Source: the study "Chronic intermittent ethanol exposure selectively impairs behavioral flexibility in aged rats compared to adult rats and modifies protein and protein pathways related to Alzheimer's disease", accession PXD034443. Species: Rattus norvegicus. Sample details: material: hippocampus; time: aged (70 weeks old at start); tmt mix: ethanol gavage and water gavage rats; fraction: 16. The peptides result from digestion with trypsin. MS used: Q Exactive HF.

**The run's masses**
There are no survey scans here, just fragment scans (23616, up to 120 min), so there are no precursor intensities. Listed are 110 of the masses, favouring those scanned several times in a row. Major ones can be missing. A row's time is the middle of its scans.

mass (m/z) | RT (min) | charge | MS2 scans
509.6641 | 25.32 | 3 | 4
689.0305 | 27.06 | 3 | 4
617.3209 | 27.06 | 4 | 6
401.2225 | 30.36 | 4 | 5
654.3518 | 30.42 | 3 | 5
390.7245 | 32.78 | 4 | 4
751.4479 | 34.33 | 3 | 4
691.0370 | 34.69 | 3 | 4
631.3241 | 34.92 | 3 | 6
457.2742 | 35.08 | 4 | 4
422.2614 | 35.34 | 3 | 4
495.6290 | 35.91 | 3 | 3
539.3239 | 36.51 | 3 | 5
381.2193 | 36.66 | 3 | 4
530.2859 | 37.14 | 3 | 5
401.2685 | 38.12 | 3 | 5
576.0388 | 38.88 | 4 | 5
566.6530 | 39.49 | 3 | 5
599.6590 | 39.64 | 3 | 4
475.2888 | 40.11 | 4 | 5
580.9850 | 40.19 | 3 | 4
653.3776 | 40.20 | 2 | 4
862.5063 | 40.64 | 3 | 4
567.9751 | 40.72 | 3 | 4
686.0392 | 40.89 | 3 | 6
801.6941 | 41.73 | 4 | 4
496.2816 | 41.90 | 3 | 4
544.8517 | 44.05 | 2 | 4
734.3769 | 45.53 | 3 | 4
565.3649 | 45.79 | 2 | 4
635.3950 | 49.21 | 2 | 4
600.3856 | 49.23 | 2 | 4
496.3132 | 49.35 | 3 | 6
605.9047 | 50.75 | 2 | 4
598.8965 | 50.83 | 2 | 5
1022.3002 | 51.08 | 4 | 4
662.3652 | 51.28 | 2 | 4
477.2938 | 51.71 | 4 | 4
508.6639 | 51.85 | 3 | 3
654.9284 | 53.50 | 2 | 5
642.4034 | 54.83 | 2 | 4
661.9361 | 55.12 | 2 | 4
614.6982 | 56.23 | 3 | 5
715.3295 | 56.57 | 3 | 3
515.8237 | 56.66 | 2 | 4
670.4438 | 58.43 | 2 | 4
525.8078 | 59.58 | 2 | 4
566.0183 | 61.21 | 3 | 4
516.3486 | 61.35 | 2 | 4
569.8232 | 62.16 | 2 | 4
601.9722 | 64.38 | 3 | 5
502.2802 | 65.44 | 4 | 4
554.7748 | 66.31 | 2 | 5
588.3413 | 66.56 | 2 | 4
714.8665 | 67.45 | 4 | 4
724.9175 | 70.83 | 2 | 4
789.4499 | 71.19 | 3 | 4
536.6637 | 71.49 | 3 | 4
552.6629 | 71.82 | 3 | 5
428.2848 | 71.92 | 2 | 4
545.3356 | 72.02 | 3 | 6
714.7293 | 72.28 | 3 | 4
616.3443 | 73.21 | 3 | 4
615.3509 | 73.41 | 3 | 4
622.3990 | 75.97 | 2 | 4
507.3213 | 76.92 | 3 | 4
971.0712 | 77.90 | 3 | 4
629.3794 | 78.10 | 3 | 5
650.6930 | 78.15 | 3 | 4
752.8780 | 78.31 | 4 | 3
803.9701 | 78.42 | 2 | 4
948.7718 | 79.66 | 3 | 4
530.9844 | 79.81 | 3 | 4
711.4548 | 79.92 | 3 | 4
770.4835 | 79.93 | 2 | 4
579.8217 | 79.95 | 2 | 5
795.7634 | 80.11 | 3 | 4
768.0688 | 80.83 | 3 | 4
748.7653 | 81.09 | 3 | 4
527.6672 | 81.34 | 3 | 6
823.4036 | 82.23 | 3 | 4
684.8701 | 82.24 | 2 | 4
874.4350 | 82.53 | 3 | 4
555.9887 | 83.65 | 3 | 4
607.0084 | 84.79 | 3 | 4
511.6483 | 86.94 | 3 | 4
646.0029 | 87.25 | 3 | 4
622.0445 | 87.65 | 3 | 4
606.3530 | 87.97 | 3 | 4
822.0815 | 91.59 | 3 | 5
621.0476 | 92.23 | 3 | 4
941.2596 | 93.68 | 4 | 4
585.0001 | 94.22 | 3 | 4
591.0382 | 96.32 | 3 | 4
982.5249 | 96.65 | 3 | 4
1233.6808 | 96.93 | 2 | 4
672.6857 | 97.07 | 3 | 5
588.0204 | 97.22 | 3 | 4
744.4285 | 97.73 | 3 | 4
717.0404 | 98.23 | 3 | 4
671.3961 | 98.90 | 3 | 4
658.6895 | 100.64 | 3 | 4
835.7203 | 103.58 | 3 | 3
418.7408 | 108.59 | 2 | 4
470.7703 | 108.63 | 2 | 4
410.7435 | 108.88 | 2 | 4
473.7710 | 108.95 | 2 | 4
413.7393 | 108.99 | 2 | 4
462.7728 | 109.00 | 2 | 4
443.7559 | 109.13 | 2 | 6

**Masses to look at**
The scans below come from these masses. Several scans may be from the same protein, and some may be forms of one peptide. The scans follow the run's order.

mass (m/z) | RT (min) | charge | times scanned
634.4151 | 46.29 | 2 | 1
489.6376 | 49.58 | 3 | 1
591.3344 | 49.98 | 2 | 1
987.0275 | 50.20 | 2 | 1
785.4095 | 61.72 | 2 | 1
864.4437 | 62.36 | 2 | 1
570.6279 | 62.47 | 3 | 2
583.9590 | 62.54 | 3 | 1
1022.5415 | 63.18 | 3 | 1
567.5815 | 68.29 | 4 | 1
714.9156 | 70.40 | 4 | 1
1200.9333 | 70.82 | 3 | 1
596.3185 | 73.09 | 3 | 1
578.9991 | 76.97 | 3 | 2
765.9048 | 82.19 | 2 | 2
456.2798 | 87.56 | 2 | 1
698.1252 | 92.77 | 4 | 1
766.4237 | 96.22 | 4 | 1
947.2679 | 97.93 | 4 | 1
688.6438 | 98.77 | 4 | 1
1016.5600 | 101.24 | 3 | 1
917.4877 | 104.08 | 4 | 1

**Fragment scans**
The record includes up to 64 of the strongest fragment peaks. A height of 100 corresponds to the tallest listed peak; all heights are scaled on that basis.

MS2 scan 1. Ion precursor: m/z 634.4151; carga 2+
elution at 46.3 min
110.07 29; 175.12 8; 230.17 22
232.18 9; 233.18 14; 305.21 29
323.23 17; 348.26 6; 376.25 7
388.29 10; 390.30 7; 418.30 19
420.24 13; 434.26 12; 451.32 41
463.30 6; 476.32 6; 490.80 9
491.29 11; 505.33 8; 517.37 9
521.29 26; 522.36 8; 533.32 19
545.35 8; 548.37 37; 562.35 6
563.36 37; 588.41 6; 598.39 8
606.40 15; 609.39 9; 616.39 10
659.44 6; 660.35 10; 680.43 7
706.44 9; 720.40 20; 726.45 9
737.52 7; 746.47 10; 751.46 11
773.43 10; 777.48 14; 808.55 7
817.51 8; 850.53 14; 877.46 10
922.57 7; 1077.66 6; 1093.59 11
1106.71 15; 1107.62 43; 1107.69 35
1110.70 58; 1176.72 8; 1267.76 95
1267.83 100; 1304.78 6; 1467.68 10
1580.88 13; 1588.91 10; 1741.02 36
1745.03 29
Suggested sequence: [TMTpro]-LVAASAK[TMTpro]
Estimated probability: 0.90
Source protein: Cyclin-dependent kinase 5 regulatory subunit 2 (Cdk5r2, F1M491)
Fragment ions: 305.21 -> whole tag; 390.30 -> a1; 418.30 -> b1; 451.32 -> y1; 505.33 -> y2-NH3; 517.37 -> b2; 522.36 -> y2; 588.41 -> b3; 609.39 -> y3; 659.44 -> b4; 680.43 -> y4; 746.47 -> b5; 751.46 -> y5; 817.51 -> b6; 850.53 -> y6; 1267.83 -> parent

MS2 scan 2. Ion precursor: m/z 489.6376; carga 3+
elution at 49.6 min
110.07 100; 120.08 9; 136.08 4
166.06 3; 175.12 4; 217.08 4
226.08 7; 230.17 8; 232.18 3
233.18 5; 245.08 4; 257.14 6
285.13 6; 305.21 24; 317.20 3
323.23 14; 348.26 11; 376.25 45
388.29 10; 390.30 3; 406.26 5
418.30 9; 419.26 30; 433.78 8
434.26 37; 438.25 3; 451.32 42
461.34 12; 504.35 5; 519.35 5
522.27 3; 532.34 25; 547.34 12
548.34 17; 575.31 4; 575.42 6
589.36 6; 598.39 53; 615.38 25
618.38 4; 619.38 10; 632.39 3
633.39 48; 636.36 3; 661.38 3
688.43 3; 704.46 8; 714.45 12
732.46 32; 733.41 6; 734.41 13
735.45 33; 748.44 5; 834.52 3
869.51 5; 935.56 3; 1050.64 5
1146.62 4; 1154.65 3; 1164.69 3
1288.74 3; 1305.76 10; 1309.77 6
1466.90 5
Suggested sequence: [TMTpro]-NITVHFK[TMTpro]
Estimated probability: 0.99
Source protein: Autophagy protein 5 (Atg5, Q3MQ06)
Fragment ions: 110.07 -> Imm-H; 120.08 -> Imm-F; 257.14 -> int HF-CO; 285.13 -> int HF; 305.21 -> whole tag; 419.26 -> b1; 451.32 -> y1; 504.35 -> a2; 532.34 -> b2; 598.39 -> y2; 615.38 -> b3-H2O; 633.39 -> b3; 704.46 -> a4; 714.45 -> b4-H2O; 732.46 -> b4; 735.45 -> y3; 834.52 -> y4; 869.51 -> b5; 935.56 -> y5; 1466.90 -> parent

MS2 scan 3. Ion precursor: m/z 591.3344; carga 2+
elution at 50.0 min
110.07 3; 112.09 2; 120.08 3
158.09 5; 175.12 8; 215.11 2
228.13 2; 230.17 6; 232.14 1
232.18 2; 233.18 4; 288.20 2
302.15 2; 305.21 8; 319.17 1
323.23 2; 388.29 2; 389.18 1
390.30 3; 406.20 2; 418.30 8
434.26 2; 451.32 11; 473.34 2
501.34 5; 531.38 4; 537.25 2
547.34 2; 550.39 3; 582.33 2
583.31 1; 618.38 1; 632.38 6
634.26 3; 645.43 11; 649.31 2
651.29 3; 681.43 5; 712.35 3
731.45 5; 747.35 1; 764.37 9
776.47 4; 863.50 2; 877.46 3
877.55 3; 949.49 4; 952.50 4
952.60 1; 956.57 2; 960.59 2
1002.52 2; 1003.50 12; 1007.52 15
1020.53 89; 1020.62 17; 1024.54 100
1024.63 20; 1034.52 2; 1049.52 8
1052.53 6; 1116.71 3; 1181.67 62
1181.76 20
Suggested sequence: [TMTpro]-ILNMSSGR
Estimated probability: 0.90
Source protein: 3-hydroxyisobutyrate dehydrogenase, mitochondrial (Hibadh, P29266)
Fragment ions: 112.09 -> Imm-R-NH3; 158.09 -> y1-NH3; 175.12 -> y1; 215.11 -> y2-NH3; 232.14 -> y2; 302.15 -> y3-NH3; 305.21 -> whole tag; 319.17 -> y3; 389.18 -> y4-NH3; 390.30 -> a1; 406.20 -> y4; 418.30 -> b1; 531.38 -> b2; 537.25 -> y5; 582.33 -> parent-H2O(2+); 634.26 -> y6-NH3; 645.43 -> b3; 651.29 -> y6; 747.35 -> y7-NH3; 764.37 -> y7; 776.47 -> b4; 863.50 -> b5; 1181.67 -> parent

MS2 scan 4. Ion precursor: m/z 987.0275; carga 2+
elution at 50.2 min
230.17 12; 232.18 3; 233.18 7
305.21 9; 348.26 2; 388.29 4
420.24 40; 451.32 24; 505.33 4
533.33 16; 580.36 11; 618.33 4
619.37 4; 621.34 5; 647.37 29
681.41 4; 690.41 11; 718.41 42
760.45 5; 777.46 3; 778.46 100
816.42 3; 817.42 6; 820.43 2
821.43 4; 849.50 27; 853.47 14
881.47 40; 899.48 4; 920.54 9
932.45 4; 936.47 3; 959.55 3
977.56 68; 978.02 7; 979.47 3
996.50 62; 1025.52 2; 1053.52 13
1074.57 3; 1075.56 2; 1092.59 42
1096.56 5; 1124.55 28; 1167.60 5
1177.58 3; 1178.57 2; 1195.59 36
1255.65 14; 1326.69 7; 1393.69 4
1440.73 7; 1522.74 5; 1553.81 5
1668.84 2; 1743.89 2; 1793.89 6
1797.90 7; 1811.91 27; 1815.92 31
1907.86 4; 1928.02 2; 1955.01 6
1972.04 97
Suggested sequence: [TMTpro]-DINAYN[Deamidated]GAAPTEK[TMTpro]
Estimated probability: 0.99
Source protein: Peroxiredoxin-6 (Prdx6, O35244)
Fragment ions: 305.21 -> whole tag; 420.24 -> b1; 451.32 -> y1; 505.33 -> a2; 533.33 -> b2; 580.36 -> y2; 619.37 -> a3; 647.37 -> b3; 681.41 -> y3; 690.41 -> a4; 718.41 -> b4; 760.45 -> y4-H2O; 778.46 -> y4; 849.50 -> y5; 853.47 -> a5; 881.47 -> b5; 920.54 -> y6; 959.55 -> y7-H2O; 977.56 -> y7; 978.02 -> parent-H2O(2+); 979.47 -> b6-NH3; 996.50 -> b6; 1025.52 -> a7; 1053.52 -> b7; 1074.57 -> y8-H2O; 1075.56 -> y8-NH3; 1092.59 -> y8; 1096.56 -> a8; 1124.55 -> b8; 1167.60 -> a9; 1177.58 -> b9-H2O; 1178.57 -> b9-NH3; 1195.59 -> b9; 1255.65 -> y9; 1326.69 -> y10; 1393.69 -> b11; 1440.73 -> y11; 1522.74 -> b12; 1553.81 -> y12

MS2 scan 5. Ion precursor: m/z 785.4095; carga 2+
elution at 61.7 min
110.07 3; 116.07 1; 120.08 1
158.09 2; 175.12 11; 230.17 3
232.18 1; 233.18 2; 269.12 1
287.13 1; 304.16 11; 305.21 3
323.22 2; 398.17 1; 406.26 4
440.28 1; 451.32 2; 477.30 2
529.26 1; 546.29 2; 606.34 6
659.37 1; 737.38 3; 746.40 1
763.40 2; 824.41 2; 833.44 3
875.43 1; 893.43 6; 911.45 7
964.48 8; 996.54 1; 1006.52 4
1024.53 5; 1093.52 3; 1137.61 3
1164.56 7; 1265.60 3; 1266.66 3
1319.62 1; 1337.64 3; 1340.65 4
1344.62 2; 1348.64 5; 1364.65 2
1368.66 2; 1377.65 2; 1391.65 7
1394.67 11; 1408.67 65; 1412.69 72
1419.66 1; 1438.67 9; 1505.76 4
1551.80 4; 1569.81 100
Suggested sequence: [TMTpro]-TAEMSSILEER
Estimated probability: 0.99
Source protein: ATP synthase F(1) complex subunit alpha, mitochondrial (Atp5f1a, P15999)
Fragment ions: 158.09 -> y1-NH3; 175.12 -> y1; 287.13 -> y2-NH3; 304.16 -> y2; 305.21 -> whole tag; 406.26 -> b1; 477.30 -> b2; 529.26 -> y4-NH3; 546.29 -> y4; 606.34 -> b3; 659.37 -> y5; 737.38 -> b4; 746.40 -> y6; 824.41 -> b5; 833.44 -> y7; 893.43 -> b6-H2O; 911.45 -> b6; 964.48 -> y8; 996.54 -> a7; 1006.52 -> b7-H2O; 1024.53 -> b7; 1093.52 -> y9; 1137.61 -> b8; 1164.56 -> y10; 1266.66 -> b9; 1569.81 -> parent

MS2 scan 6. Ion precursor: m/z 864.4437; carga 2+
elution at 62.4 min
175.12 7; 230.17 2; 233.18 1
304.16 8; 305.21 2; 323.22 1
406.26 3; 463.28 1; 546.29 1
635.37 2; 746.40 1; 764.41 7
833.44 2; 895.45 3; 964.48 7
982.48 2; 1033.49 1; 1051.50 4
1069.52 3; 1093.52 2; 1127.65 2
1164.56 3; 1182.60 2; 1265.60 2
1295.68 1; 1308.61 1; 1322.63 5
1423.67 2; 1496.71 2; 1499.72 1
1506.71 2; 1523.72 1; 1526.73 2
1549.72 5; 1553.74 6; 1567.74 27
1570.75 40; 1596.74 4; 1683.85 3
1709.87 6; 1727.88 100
Relative to scan 5, this peptide measures about 158.07 Da heavier. Shared peaks include scan 5's y1, y2, y4, y6, y7, y8, y9 and y10. Shifted by that mass: that scan's b2 to 635.37 (b4 here), b3 to 764.41 (b5 here), b4 to 895.45 (b6 here), b5 to 982.48 (b7 here), b6 to 1069.52 (b8 here).
Suggested sequence: [TMTpro]-TGTAEMSSILEER
Estimated probability: 0.99
Source protein: ATP synthase F(1) complex subunit alpha, mitochondrial (Atp5f1a, P15999)
Fragment ions: 175.12 -> y1; 304.16 -> y2; 305.21 -> whole tag; 406.26 -> b1; 463.28 -> b2; 546.29 -> y4; 635.37 -> b4; 746.40 -> y6; 764.41 -> b5; 833.44 -> y7; 895.45 -> b6; 964.48 -> y8; 982.48 -> b7; 1051.50 -> b8-H2O; 1069.52 -> b8; 1093.52 -> y9; 1164.56 -> y10; 1182.60 -> b9; 1265.60 -> y11; 1295.68 -> b10; 1322.63 -> y12; 1727.88 -> parent

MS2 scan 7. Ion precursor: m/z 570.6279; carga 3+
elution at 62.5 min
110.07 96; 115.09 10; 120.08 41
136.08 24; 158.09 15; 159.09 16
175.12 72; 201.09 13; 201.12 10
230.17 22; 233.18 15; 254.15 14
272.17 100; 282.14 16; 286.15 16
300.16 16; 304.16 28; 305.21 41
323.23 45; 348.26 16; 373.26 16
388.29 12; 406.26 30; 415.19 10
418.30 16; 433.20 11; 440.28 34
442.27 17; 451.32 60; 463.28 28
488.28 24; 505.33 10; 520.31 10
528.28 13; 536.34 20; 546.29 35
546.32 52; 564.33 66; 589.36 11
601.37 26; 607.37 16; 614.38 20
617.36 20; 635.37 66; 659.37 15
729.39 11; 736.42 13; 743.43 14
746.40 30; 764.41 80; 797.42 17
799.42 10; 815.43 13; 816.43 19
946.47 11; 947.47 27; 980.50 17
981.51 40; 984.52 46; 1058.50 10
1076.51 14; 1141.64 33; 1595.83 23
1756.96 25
Compared with scan 6, the neutral mass is about 18.01 Da lighter. The peaks in common include scan 6's b1, b2, b4, b5, y1, y2, y4 and y6. Moved by the same mass: scan 6's y7 to 815.43, y8 to 946.47.
Suggested sequence: [TMTpro]-TGTAEMS[Dehydrated]SILEER
Estimated probability: 0.80
Lower-ranked matches: [TMTpro]-TGTAEMSS[Dehydrated]ILEER [0.10]
Source protein: ATP synthase F(1) complex subunit alpha, mitochondrial (Atp5f1a, P15999)
Fragment ions, assuming the first: 158.09 -> y1-NH3; 175.12 -> y1; 286.15 -> y2-H2O; 304.16 -> y2; 305.21 -> whole tag; 406.26 -> b1; 415.19 -> y3-H2O; 433.20 -> y3; 463.28 -> b2; 528.28 -> y4-H2O; 536.34 -> a3; 546.29 -> y4; 546.32 -> b3-H2O; 564.33 -> b3; 607.37 -> a4; 617.36 -> b4-H2O; 635.37 -> b4; 659.37 -> y5; 736.42 -> a5; 746.40 -> y6; 764.41 -> b5; 797.42 -> y7-H2O; 815.43 -> y7; 946.47 -> y8

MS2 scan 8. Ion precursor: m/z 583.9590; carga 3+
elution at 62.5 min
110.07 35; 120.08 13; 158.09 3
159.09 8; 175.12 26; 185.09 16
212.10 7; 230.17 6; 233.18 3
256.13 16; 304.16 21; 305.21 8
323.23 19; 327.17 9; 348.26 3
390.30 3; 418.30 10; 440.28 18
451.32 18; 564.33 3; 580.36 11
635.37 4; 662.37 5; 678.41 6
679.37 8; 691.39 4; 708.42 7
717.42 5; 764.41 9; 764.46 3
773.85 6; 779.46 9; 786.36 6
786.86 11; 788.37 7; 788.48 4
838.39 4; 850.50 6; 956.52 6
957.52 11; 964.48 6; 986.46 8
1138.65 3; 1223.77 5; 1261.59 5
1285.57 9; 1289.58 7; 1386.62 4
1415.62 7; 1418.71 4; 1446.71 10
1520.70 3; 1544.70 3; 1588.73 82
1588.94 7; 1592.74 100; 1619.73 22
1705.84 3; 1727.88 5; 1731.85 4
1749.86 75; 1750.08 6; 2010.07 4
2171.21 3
Suggested sequence: [TMTpro]-TGTAEMSSILEER, carrying a sodium ion in place of a proton (+21.982 Da) at an undetermined site
Estimated probability: 0.40
Source protein: ATP synthase F(1) complex subunit alpha, mitochondrial (Atp5f1a, P15999), if the peptide is right
Fragment ions: 158.09 -> y1-NH3; 175.12 -> y1; 304.16 -> y2; 305.21 -> whole tag; 564.33 -> b3; 635.37 -> b4; 964.48 -> y8; 986.46 -> b7-H2O; 1418.71 -> a11; 1446.71 -> b11; 1749.86 -> parent

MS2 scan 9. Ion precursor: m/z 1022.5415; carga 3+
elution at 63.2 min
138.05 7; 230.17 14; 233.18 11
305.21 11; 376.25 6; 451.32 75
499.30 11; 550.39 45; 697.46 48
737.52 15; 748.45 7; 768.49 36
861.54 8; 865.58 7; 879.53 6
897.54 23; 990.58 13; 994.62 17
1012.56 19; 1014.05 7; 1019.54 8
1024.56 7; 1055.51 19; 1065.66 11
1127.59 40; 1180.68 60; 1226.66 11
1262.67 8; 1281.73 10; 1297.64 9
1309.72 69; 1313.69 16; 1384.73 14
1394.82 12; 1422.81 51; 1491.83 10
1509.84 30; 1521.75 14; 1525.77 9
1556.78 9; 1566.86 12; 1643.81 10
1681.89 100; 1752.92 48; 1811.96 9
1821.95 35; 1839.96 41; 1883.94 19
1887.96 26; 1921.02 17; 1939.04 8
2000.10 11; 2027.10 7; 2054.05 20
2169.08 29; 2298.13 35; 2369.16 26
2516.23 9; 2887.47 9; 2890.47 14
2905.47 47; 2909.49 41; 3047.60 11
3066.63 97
Suggested sequence: [TMTpro]-K[TMTpro]QEADELSGDASVDDEAFVK[TMTpro]
Estimated probability: 0.99
Source protein: SAFB-like transcription modulator (Sltm, A0A0G2K904)
Fragment ions: 305.21 -> whole tag; 451.32 -> y1; 550.39 -> y2; 697.46 -> y3; 737.52 -> b1; 768.49 -> y4; 865.58 -> b2; 879.53 -> y5-H2O; 897.54 -> y5; 994.62 -> b3; 1012.56 -> y6; 1065.66 -> b4; 1127.59 -> y7; 1180.68 -> b5; 1226.66 -> y8; 1281.73 -> a6; 1309.72 -> b6; 1313.69 -> y9; 1384.73 -> y10; 1394.82 -> a7; 1422.81 -> b7; 1491.83 -> b8-H2O; 1509.84 -> b8; 1556.78 -> y12; 1566.86 -> b9; 1643.81 -> y13; 1681.89 -> b10; 1752.92 -> b11; 1811.96 -> a12; 1821.95 -> b12-H2O; 1839.96 -> b12; 1921.02 -> b13-H2O; 1939.04 -> b13; 2054.05 -> b14; 2169.08 -> b15; 2298.13 -> b16; 2369.16 -> b17; 2516.23 -> b18

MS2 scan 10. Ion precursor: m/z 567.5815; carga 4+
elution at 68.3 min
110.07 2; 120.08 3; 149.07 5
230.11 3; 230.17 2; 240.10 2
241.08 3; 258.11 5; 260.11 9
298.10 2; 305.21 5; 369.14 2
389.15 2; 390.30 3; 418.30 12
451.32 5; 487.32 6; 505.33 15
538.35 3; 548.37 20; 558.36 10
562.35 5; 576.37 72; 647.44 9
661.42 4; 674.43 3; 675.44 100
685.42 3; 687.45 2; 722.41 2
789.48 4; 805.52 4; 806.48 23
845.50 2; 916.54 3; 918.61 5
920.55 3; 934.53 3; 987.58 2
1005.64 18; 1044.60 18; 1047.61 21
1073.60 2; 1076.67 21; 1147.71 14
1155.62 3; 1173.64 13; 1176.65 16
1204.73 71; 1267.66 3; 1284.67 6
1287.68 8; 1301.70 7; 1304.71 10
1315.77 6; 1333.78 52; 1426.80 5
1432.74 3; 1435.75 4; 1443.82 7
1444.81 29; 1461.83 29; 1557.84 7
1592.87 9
Suggested sequence: [TMTpro]-ISAVMQEGAASLTRPK[TMTpro]
Estimated probability: 0.99
Source protein: Rho GTPase activating protein 32 (Arhgap32, A0ABK0LN08)
Fragment ions: 230.11 -> int AAS; 240.10 -> int QE-H2O; 258.11 -> int QE; 260.11 -> int MQ; 305.21 -> whole tag; 389.15 -> int MQE; 390.30 -> a1; 418.30 -> b1; 451.32 -> y1; 487.32 -> b2-H2O; 505.33 -> b2; 548.37 -> y2; 558.36 -> b3-H2O; 576.37 -> b3; 647.44 -> a4; 675.44 -> b4; 687.45 -> y3-NH3; 722.41 -> y11-H2O(2+); 805.52 -> y4; 806.48 -> b5; 918.61 -> y5; 934.53 -> b6; 1005.64 -> y6; 1076.67 -> y7; 1147.71 -> y8; 1204.73 -> y9; 1315.77 -> y10-H2O; 1333.78 -> y10; 1443.82 -> y11-H2O; 1444.81 -> y11-NH3; 1461.83 -> y11; 1592.87 -> y12

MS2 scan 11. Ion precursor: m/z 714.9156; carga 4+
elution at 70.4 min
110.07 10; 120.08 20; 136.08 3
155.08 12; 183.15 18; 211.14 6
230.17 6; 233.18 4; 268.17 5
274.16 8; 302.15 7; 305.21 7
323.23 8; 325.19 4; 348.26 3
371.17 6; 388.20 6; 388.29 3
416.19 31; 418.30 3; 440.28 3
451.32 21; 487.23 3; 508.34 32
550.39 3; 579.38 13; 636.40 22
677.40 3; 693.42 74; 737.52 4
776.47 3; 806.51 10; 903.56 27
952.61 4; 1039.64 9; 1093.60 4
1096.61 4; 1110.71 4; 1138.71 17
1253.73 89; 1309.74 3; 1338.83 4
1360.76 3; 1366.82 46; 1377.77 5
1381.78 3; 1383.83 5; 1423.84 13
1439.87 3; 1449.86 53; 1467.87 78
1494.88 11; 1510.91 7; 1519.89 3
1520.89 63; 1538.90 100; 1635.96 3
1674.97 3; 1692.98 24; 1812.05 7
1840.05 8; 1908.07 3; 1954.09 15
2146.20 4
Suggested sequence: [TMTpro]-K[TMTpro]SQSVDITAPGFNPLGGAGK[TMTpro]
Estimated probability: 0.99
Source protein: Oxidation resistance protein 1 (Oxr1, A0A8I6A1T7)
Fragment ions: 120.08 -> Imm-F; 155.08 -> int PG; 183.15 -> int PL-CO; 211.14 -> int PL; 268.17 -> int PLG; 302.15 -> int PGF; 305.21 -> whole tag; 325.19 -> int NPL; 416.19 -> int PGFN; 451.32 -> y1; 508.34 -> y2; 579.38 -> y3; 636.40 -> y4; 693.42 -> y5; 737.52 -> b1; 806.51 -> y6; 903.56 -> y7; 952.61 -> b3; 1039.64 -> b4; 1110.71 -> a5; 1138.71 -> b5; 1253.73 -> b6; 1338.83 -> a7; 1366.82 -> b7; 1439.87 -> a8; 1449.86 -> b8-H2O; 1467.87 -> b8; 1510.91 -> a9; 1520.89 -> b9-H2O; 1538.90 -> b9; 1635.96 -> b10; 1674.97 -> b11-H2O; 1692.98 -> b11; 1812.05 -> a12; 1840.05 -> b12; 1954.09 -> b13

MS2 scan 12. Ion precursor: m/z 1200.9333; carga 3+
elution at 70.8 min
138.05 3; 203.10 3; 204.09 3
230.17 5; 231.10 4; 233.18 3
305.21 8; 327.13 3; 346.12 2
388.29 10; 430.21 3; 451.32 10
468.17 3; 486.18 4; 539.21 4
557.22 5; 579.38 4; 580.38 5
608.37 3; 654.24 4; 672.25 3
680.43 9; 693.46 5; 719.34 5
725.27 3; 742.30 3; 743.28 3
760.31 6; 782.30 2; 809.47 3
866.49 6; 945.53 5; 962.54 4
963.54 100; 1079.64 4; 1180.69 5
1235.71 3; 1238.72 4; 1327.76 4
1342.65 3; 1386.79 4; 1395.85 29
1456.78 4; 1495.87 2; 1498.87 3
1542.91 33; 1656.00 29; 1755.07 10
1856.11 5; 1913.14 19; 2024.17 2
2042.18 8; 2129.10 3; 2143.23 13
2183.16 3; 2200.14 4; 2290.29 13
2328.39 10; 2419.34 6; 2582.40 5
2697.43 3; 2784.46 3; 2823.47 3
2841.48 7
Suggested sequence: TEDGTANAGSDYEFTEGTVIFK[TMTpro]PGETQK[TMTpro]
Estimated probability: 0.99
Source protein: Sodium/calcium exchanger 1 (Slc8a1, Q01728)
Fragment ions: 203.10 -> a2; 231.10 -> b2; 305.21 -> whole tag; 346.12 -> b3; 451.32 -> y1; 486.18 -> b5-H2O; 557.22 -> b6-H2O; 579.38 -> y2; 580.38 -> int FK[TMTpro]; 672.25 -> b7-NH3; 680.43 -> y3; 693.46 -> int IFK[TMTpro]; 742.30 -> b8-H2O; 743.28 -> b8-NH3; 760.31 -> b8; 809.47 -> y4; 866.49 -> y5; 945.53 -> y6-H2O; 963.54 -> y6; 1395.85 -> y7; 1542.91 -> y8; 1656.00 -> y9; 1755.07 -> y10; 1856.11 -> y11; 1913.14 -> y12; 2024.17 -> y13-H2O; 2042.18 -> y13; 2143.23 -> y14; 2290.29 -> y15; 2419.34 -> y16; 2582.40 -> y17; 2697.43 -> y18; 2784.46 -> y19; 2823.47 -> y20-H2O; 2841.48 -> y20

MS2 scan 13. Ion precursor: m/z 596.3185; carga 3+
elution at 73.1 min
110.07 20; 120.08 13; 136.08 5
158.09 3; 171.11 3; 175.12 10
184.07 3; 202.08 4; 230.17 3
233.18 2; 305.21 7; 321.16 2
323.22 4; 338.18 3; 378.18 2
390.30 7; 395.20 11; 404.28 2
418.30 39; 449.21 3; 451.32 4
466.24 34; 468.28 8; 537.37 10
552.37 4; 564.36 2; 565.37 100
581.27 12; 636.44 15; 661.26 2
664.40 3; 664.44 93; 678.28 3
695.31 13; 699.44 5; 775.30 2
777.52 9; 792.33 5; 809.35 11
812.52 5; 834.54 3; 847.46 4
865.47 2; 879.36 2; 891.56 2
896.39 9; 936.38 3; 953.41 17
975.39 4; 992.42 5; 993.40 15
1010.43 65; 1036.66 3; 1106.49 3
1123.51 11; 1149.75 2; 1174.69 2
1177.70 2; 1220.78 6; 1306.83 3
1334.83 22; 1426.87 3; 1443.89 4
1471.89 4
Suggested sequence: [TMTpro]-LFVIGGSNNDAGYR
Estimated probability: 0.99
Source protein: Kelch-like protein 22 (Klhl22, D3ZZC3)
Fragment ions: 120.08 -> Imm-F; 136.08 -> Imm-Y; 158.09 -> y1-NH3; 171.11 -> int IG; 175.12 -> y1; 184.07 -> int SN-H2O; 202.08 -> int SN; 305.21 -> whole tag; 321.16 -> y2-NH3; 338.18 -> y2; 378.18 -> y3-NH3; 390.30 -> a1; 395.20 -> y3; 418.30 -> b1; 449.21 -> y4-NH3; 466.24 -> y4; 537.37 -> a2; 565.37 -> b2; 581.27 -> y5; 636.44 -> a3; 664.44 -> b3; 678.28 -> y6-NH3; 695.31 -> y6; 777.52 -> b4; 792.33 -> y7-NH3; 809.35 -> y7; 834.54 -> b5; 879.36 -> y8-NH3; 891.56 -> b6; 896.39 -> y8; 936.38 -> y9-NH3; 953.41 -> y9; 992.42 -> y10-H2O; 993.40 -> y10-NH3; 1010.43 -> y10; 1106.49 -> y11-NH3; 1123.51 -> y11

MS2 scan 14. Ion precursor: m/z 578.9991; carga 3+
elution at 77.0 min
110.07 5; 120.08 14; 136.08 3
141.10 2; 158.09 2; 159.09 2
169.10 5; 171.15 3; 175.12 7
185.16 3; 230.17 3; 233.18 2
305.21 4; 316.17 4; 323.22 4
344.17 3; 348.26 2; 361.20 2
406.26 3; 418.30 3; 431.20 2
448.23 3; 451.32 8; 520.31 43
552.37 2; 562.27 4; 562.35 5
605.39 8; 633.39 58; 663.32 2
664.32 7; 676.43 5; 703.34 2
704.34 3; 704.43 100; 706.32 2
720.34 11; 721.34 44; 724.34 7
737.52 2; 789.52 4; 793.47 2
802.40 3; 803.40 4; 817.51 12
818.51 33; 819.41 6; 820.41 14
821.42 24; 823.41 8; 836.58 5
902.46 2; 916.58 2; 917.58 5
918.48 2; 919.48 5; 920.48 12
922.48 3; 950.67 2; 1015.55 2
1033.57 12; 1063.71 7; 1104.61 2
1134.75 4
Suggested sequence: [TMTpro]-TNLALVVGTNSWR
Estimated probability: 0.99
Source protein: Sodium/calcium exchanger 1 (Slc8a1, Q01728)
Fragment ions: 158.09 -> y1-NH3; 159.09 -> Imm-W; 175.12 -> y1; 305.21 -> whole tag; 344.17 -> y2-NH3; 361.20 -> y2; 406.26 -> b1; 431.20 -> y3-NH3; 448.23 -> y3; 520.31 -> b2; 562.27 -> y4; 605.39 -> a3; 633.39 -> b3; 663.32 -> y5; 676.43 -> a4; 704.43 -> b4; 720.34 -> y6; 789.52 -> a5; 817.51 -> b5; 819.41 -> y7; 916.58 -> b6; 918.48 -> y8

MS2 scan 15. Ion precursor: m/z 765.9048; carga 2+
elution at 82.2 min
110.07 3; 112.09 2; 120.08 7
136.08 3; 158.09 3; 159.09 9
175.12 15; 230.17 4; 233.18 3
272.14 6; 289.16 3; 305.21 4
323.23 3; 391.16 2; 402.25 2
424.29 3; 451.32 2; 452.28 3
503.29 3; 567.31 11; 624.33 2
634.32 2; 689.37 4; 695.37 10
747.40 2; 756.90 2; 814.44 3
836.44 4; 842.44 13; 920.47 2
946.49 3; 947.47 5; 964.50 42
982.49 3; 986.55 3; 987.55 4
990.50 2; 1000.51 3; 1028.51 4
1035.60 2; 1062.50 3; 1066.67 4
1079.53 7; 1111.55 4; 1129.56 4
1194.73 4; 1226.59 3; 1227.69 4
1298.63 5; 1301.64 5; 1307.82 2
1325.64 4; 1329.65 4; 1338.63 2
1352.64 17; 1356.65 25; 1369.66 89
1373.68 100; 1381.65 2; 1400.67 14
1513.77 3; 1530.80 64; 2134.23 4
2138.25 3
Suggested sequence: [TMTpro]-FDQFWTINR
Estimated probability: 0.99
Source protein: Autophagy protein 5 (Atg5, Q3MQ06)
Fragment ions: 112.09 -> Imm-R-NH3; 120.08 -> Imm-F; 158.09 -> y1-NH3; 159.09 -> Imm-W; 175.12 -> y1; 272.14 -> y2-NH3; 289.16 -> y2; 305.21 -> whole tag; 391.16 -> int DQF; 402.25 -> y3; 424.29 -> a1; 452.28 -> b1; 503.29 -> y4; 567.31 -> b2; 689.37 -> y5; 695.37 -> b3; 756.90 -> parent-H2O(2+); 814.44 -> a4; 836.44 -> y6; 842.44 -> b4; 946.49 -> y7-H2O; 947.47 -> y7-NH3; 964.50 -> y7; 1000.51 -> a5; 1028.51 -> b5; 1062.50 -> y8-NH3; 1079.53 -> y8; 1111.55 -> b6-H2O; 1129.56 -> b6; 1530.80 -> parent

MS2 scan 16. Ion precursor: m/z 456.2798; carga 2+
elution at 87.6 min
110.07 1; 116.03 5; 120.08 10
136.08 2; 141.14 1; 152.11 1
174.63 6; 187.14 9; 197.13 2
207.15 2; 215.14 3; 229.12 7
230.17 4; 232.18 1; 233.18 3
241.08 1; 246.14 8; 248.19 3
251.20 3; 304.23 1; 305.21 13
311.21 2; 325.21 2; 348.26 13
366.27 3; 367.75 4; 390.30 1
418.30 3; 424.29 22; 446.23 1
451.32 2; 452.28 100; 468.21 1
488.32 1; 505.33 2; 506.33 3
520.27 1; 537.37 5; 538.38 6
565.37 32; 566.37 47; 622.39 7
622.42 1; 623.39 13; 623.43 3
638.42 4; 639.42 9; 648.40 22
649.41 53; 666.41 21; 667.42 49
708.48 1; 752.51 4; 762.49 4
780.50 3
Suggested sequence: no reliable match

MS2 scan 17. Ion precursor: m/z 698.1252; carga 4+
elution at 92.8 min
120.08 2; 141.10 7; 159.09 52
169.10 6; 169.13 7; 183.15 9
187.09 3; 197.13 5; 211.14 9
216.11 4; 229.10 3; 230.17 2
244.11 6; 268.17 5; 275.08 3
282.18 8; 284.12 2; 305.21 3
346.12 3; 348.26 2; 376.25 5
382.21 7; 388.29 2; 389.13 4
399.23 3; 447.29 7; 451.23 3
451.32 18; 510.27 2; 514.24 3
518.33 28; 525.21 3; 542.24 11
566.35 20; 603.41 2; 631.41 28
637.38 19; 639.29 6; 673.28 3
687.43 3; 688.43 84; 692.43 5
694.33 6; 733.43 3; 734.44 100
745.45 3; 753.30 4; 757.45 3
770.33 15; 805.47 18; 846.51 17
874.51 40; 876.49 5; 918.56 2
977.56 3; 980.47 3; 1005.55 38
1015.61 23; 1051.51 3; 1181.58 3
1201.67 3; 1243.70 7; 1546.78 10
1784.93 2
Suggested sequence: [TMTpro]-AAAIGWMPVANC[Carbamidomethyl]PMPLAPADK[TMTpro]
Estimated probability: 0.99
Source protein: A-type voltage-gated potassium channel KCND3 (Kcnd3, Q62897)
Fragment ions: 141.10 -> int AP-CO; 159.09 -> Imm-W; 169.10 -> int AP; 169.13 -> int PV-CO; 183.15 -> int PL-CO; 197.13 -> int PV; 211.14 -> int PL; 216.11 -> int GW-CO; 229.10 -> int MP; 244.11 -> int GW; 268.17 -> int PVA; 275.08 -> int NC[Carbamidomethyl]; 282.18 -> int PLA; 284.12 -> int PAD; 305.21 -> whole tag; 346.12 -> int ANC[Carbamidomethyl]; 348.26 -> a1; 376.25 -> b1; 382.21 -> int PVAN; 389.13 -> int C[Carbamidomethyl]PM; 447.29 -> b2; 451.32 -> y1; 510.27 -> int PMPLA; 514.24 -> int WMPV; 518.33 -> b3; 542.24 -> int PVANC[Carbamidomethyl]; 566.35 -> y2; 603.41 -> a4; 631.41 -> b4; 637.38 -> y3; 639.29 -> int PVANC[Carbamidomethyl]P; 688.43 -> b5; 734.44 -> y4; 805.47 -> y5; 846.51 -> a6; 874.51 -> b6; 918.56 -> y6; 977.56 -> a7; 1005.55 -> b7; 1015.61 -> y7; 1201.67 -> b9; 1243.70 -> y9; 1546.78 -> b12; 1784.93 -> y14

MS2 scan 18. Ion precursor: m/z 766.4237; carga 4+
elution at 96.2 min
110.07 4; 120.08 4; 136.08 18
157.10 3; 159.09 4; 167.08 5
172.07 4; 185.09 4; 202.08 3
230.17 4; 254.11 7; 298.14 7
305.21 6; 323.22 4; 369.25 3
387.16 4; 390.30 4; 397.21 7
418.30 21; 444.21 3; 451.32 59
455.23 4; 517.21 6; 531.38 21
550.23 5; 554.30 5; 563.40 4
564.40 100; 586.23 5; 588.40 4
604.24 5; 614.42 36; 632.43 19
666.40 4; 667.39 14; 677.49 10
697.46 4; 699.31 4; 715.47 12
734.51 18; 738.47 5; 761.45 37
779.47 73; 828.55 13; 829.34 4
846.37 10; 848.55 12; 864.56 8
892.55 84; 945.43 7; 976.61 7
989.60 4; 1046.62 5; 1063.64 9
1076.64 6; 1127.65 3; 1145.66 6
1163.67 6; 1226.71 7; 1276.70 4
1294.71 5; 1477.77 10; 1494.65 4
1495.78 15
Suggested sequence: [TMTpro]-IITM[Oxidation]LPSSMNSIEVYSGANGILK[TMTpro]
Estimated probability: 0.99
Source protein: 3-hydroxyisobutyrate dehydrogenase, mitochondrial (Hibadh, P29266)
Fragment ions: 136.08 -> Imm-Y; 157.10 -> int PS-CO; 167.08 -> int PS-H2O; 172.07 -> int NG; 185.09 -> int PS; 202.08 -> int NS; 305.21 -> whole tag; 390.30 -> a1; 418.30 -> b1; 444.21 -> int NSIE; 451.32 -> y1; 517.21 -> int PSSMN; 531.38 -> b2; 564.40 -> y2; 604.24 -> int PSSMNS; 614.42 -> b3-H2O; 632.43 -> b3; 677.49 -> y3; 715.47 -> b4-CH4SO; 734.51 -> y4; 761.45 -> b4-H2O; 779.47 -> b4; 828.55 -> b5-CH4SO; 848.55 -> y5; 864.56 -> a5; 892.55 -> b5; 976.61 -> y7; 989.60 -> b6; 1046.62 -> y8-NH3; 1063.64 -> y8; 1076.64 -> b7; 1145.66 -> b8-H2O; 1163.67 -> b8; 1226.71 -> y9; 1276.70 -> b9-H2O; 1294.71 -> b9; 1477.77 -> b11-H2O; 1495.78 -> b11

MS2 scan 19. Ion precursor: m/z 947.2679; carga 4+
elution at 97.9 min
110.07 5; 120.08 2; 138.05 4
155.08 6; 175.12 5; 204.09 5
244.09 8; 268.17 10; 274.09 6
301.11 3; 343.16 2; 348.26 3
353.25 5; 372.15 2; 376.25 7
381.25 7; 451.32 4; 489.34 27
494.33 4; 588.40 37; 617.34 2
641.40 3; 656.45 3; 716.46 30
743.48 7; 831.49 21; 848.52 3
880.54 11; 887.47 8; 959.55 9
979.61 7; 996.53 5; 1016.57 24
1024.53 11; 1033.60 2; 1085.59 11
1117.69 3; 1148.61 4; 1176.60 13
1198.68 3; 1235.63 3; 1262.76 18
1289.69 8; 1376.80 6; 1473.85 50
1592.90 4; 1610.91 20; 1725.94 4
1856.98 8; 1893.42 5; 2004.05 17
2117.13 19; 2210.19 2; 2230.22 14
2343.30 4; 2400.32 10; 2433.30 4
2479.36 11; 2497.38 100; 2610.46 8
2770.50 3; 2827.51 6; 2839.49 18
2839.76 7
Suggested sequence: [TMTpro]-AIVQDQGC[Carbamidomethyl]LPGLILFMDHPNPSVVHSALLALR
Estimated probability: 0.99
Source protein: Armadillo repeat-containing protein 1 (Armc1, A0A9K3Y717)
Fragment ions: 110.07 -> Imm-H; 120.08 -> Imm-F; 155.08 -> int PG; 175.12 -> y1; 244.09 -> int QD; 268.17 -> int LPG; 301.11 -> int DQG; 343.16 -> int VQD; 348.26 -> a1; 372.15 -> int QDQ; 376.25 -> b1; 381.25 -> int LPGL; 489.34 -> b2; 494.33 -> int PGLIL; 588.40 -> b3; 641.40 -> int PGLILF; 656.45 -> y6; 716.46 -> b4; 743.48 -> y7; 831.49 -> b5; 880.54 -> y8; 959.55 -> b6; 979.61 -> y9; 1016.57 -> b7; 1148.61 -> a8; 1176.60 -> b8; 1262.76 -> y12; 1289.69 -> b9; 1376.80 -> y13; 1473.85 -> y14; 1592.90 -> y15-H2O; 1610.91 -> y15; 1725.94 -> y16; 1856.98 -> y17; 2004.05 -> y18; 2117.13 -> y19; 2230.22 -> y20; 2343.30 -> y21; 2400.32 -> y22; 2479.36 -> y23-H2O; 2497.38 -> y23; 2610.46 -> y24; 2770.50 -> y25; 2827.51 -> y26

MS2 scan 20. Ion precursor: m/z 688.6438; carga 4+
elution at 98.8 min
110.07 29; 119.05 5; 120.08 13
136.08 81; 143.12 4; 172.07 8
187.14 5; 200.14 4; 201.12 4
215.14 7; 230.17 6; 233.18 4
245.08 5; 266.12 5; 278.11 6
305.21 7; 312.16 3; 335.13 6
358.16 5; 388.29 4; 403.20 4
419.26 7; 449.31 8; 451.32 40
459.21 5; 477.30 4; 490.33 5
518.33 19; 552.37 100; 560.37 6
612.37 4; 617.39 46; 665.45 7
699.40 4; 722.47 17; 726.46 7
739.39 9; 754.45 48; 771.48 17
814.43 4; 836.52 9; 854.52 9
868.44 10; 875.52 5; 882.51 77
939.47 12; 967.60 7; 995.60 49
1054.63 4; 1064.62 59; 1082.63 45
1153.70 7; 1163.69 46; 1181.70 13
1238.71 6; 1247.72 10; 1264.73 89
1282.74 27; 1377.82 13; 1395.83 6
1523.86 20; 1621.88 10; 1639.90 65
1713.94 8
Suggested sequence: [TMTpro]-NVVHQLSVTLEDLYNGITK[TMTpro]
Estimated probability: 0.99
Source protein: DnaJ (Hsp40) homolog, subfamily A, member 4 (Dnaja4, Q4QR73)
Fragment ions: 110.07 -> Imm-H; 136.08 -> Imm-Y; 172.07 -> int NG; 187.14 -> int TL-CO; 201.12 -> int LS; 215.14 -> int TL; 245.08 -> int ED; 266.12 -> int HQ; 278.11 -> int YN; 305.21 -> whole tag; 335.13 -> int YNG; 358.16 -> int LED; 419.26 -> b1; 451.32 -> y1; 459.21 -> int TLED; 490.33 -> a2; 518.33 -> b2; 552.37 -> y2; 617.39 -> b3; 665.45 -> y3; 722.47 -> y4; 726.46 -> a4; 754.45 -> b4; 836.52 -> y5; 854.52 -> a5; 882.51 -> b5; 967.60 -> a6; 995.60 -> b6; 1054.63 -> a7; 1064.62 -> b7-H2O; 1082.63 -> b7; 1153.70 -> a8; 1163.69 -> b8-H2O; 1181.70 -> b8; 1264.73 -> b9-H2O; 1282.74 -> b9; 1377.82 -> b10-H2O; 1395.83 -> b10; 1621.88 -> b12-H2O; 1639.90 -> b12

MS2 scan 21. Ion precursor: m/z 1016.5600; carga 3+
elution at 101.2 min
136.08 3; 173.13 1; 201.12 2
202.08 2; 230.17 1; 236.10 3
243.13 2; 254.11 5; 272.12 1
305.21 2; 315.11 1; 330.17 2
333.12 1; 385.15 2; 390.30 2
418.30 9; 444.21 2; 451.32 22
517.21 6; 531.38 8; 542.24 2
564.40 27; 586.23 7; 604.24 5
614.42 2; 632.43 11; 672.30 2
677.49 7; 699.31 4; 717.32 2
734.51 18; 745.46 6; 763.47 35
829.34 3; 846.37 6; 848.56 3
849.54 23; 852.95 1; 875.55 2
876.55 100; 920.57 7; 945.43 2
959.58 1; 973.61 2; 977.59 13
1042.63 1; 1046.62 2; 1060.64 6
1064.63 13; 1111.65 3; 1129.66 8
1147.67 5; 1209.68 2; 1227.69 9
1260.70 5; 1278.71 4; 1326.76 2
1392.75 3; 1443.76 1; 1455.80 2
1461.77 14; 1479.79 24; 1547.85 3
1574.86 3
Compared with scan 18, the neutral mass is about 15.01 Da lighter. Recurring here: scan 18's b1, b2, b3, y1, y2, y3 and y4.
Suggested sequence: [TMTpro]-IITMLPSSMNSIEVYSGAN[Deamidated]GILK[TMTpro]
Estimated probability: 0.99
Source protein: 3-hydroxyisobutyrate dehydrogenase, mitochondrial (Hibadh, P29266)
Fragment ions: 136.08 -> Imm-Y; 173.13 -> int SI-CO; 201.12 -> int SI; 202.08 -> int NS; 243.13 -> int IE; 254.11 -> int PSS-H2O; 272.12 -> int PSS; 305.21 -> whole tag; 315.11 -> int SMN-H2O; 330.17 -> int SIE; 333.12 -> int SMN; 390.30 -> a1; 418.30 -> b1; 444.21 -> int NSIE; 451.32 -> y1; 517.21 -> int PSSMN; 531.38 -> b2; 564.40 -> y2; 604.24 -> int PSSMNS; 614.42 -> b3-H2O; 632.43 -> b3; 677.49 -> y3; 734.51 -> y4; 745.46 -> b4-H2O; 763.47 -> b4; 848.56 -> a5; 849.54 -> y5; 876.55 -> b5; 920.57 -> y6; 973.61 -> b6; 977.59 -> y7; 1042.63 -> b7-H2O; 1046.62 -> y8-H2O; 1060.64 -> b7; 1064.63 -> y8; 1129.66 -> b8-H2O; 1147.67 -> b8; 1209.68 -> y9-H2O; 1227.69 -> y9; 1260.70 -> b9-H2O; 1278.71 -> b9; 1326.76 -> y10; 1392.75 -> b10; 1455.80 -> y11; 1461.77 -> b11-H2O; 1479.79 -> b11; 1574.86 -> b12-H2O

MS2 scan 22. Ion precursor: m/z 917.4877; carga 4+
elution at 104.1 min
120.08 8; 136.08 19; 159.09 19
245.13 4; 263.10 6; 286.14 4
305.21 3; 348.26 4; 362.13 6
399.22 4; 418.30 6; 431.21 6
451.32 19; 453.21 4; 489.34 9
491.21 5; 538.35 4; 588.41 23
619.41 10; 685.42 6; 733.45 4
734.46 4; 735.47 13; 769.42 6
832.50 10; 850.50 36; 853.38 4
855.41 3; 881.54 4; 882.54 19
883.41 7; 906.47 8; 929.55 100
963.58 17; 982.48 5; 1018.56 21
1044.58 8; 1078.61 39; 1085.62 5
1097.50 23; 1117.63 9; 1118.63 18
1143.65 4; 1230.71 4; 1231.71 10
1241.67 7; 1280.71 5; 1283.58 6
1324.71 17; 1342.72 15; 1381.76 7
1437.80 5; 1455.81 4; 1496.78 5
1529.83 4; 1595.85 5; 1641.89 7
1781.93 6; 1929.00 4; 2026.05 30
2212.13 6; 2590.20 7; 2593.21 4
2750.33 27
Suggested sequence: [TMTpro]-LAVFDLDYTLWPFWVDTHVDPPFHK[TMTpro]
Estimated probability: 0.99
Source protein: Magnesium-dependent phosphatase 1 (Mdp1, D4A4U3)
Fragment ions: 120.08 -> Imm-F; 136.08 -> Imm-Y; 159.09 -> Imm-W; 245.13 -> int PF; 263.10 -> int FD; 305.21 -> whole tag; 418.30 -> b1; 431.21 -> int WPF; 451.32 -> y1; 453.21 -> int VDTH; 489.34 -> b2; 491.21 -> int FDLD; 588.41 -> b3; 735.47 -> b4; 832.50 -> y4; 850.50 -> b5; 929.55 -> y5; 963.58 -> b6; 1044.58 -> y6; 1078.61 -> b7; 1143.65 -> y7; 1241.67 -> b8; 1280.71 -> y8; 1324.71 -> b9-H2O; 1342.72 -> b9; 1381.76 -> y9; 1437.80 -> b10-H2O; 1455.81 -> b10; 1496.78 -> y10; 1595.85 -> y11; 1641.89 -> b11; 1781.93 -> y12; 1929.00 -> y13; 2026.05 -> y14; 2212.13 -> y15

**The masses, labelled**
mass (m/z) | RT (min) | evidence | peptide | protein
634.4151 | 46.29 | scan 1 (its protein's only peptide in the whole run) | [TMTpro]-LVAASAK[TMTpro] | Cdk5r2 (rests on one peptide)
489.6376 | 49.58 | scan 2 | [TMTpro]-NITVHFK[TMTpro] | Atg5
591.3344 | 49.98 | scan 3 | [TMTpro]-ILNMSSGR | Hibadh
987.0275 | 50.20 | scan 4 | [TMTpro]-DINAYN[Deamidated]GAAPTEK[TMTpro] | Prdx6
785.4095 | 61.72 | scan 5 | [TMTpro]-TAEMSSILEER | Atp5f1a
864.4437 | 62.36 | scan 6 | [TMTpro]-TGTAEMSSILEER | Atp5f1a
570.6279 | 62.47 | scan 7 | [TMTpro]-TGTAEMS[Dehydrated]SILEER (site uncertain) | Atp5f1a
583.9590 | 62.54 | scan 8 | [TMTpro]-TGTAEMSSILEER, carrying a sodium ion in place of a proton (+21.982 Da) at an undetermined site (only a guess) | Atp5f1a, if the peptide is right
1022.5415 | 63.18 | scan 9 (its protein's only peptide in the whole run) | [TMTpro]-K[TMTpro]QEADELSGDASVDDEAFVK[TMTpro] | Sltm (rests on one peptide)
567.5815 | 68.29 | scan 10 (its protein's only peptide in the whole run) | [TMTpro]-ISAVMQEGAASLTRPK[TMTpro] | Arhgap32 (rests on one peptide)
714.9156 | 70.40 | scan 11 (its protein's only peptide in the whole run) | [TMTpro]-K[TMTpro]SQSVDITAPGFNPLGGAGK[TMTpro] | Oxr1 (rests on one peptide)
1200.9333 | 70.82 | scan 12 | TEDGTANAGSDYEFTEGTVIFK[TMTpro]PGETQK[TMTpro] | Slc8a1
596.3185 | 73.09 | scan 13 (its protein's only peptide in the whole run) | [TMTpro]-LFVIGGSNNDAGYR | Klhl22 (rests on one peptide)
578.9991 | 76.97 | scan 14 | [TMTpro]-TNLALVVGTNSWR | Slc8a1
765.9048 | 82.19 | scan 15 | [TMTpro]-FDQFWTINR | Atg5
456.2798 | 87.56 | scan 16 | not assigned | -
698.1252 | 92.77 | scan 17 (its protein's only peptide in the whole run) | [TMTpro]-AAAIGWMPVANC[Carbamidomethyl]PMPLAPADK[TMTpro] | Kcnd3 (rests on one peptide)
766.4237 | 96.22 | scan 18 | [TMTpro]-IITM[Oxidation]LPSSMNSIEVYSGANGILK[TMTpro] | Hibadh
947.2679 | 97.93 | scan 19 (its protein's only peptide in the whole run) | [TMTpro]-AIVQDQGC[Carbamidomethyl]LPGLILFMDHPNPSVVHSALLALR | Armc1 (rests on one peptide)
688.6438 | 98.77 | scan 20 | [TMTpro]-NVVHQLSVTLEDLYNGITK[TMTpro] | Dnaja4
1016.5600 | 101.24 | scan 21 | [TMTpro]-IITMLPSSMNSIEVYSGAN[Deamidated]GILK[TMTpro] | Hibadh
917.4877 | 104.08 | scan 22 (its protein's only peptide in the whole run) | [TMTpro]-LAVFDLDYTLWPFWVDTHVDPPFHK[TMTpro] | Mdp1 (rests on one peptide)

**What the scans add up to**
- Scans 2 and 15: 2 peptides of Autophagy protein 5 (Atg5, Q3MQ06). These scans cover residues 99-105 and 162-170 of its 275 residues.
- Scans 3, 18 and 21: 2 peptides of 3-hydroxyisobutyrate dehydrogenase, mitochondrial (Hibadh, P29266). These scans cover residues 98-120 and 242-249 of its 335 residues.
- Scans 5, 6 and 7: 2 peptides of ATP synthase F(1) complex subunit alpha, mitochondrial (Atp5f1a, P15999). These scans cover residues 46-58 of its 553 residues. Scan 8 may belong here too.
- Scans 12 and 14: 2 peptides of Sodium/calcium exchanger 1 (Slc8a1, Q01728). These scans cover residues 443-470 and 731-743 of its 971 residues.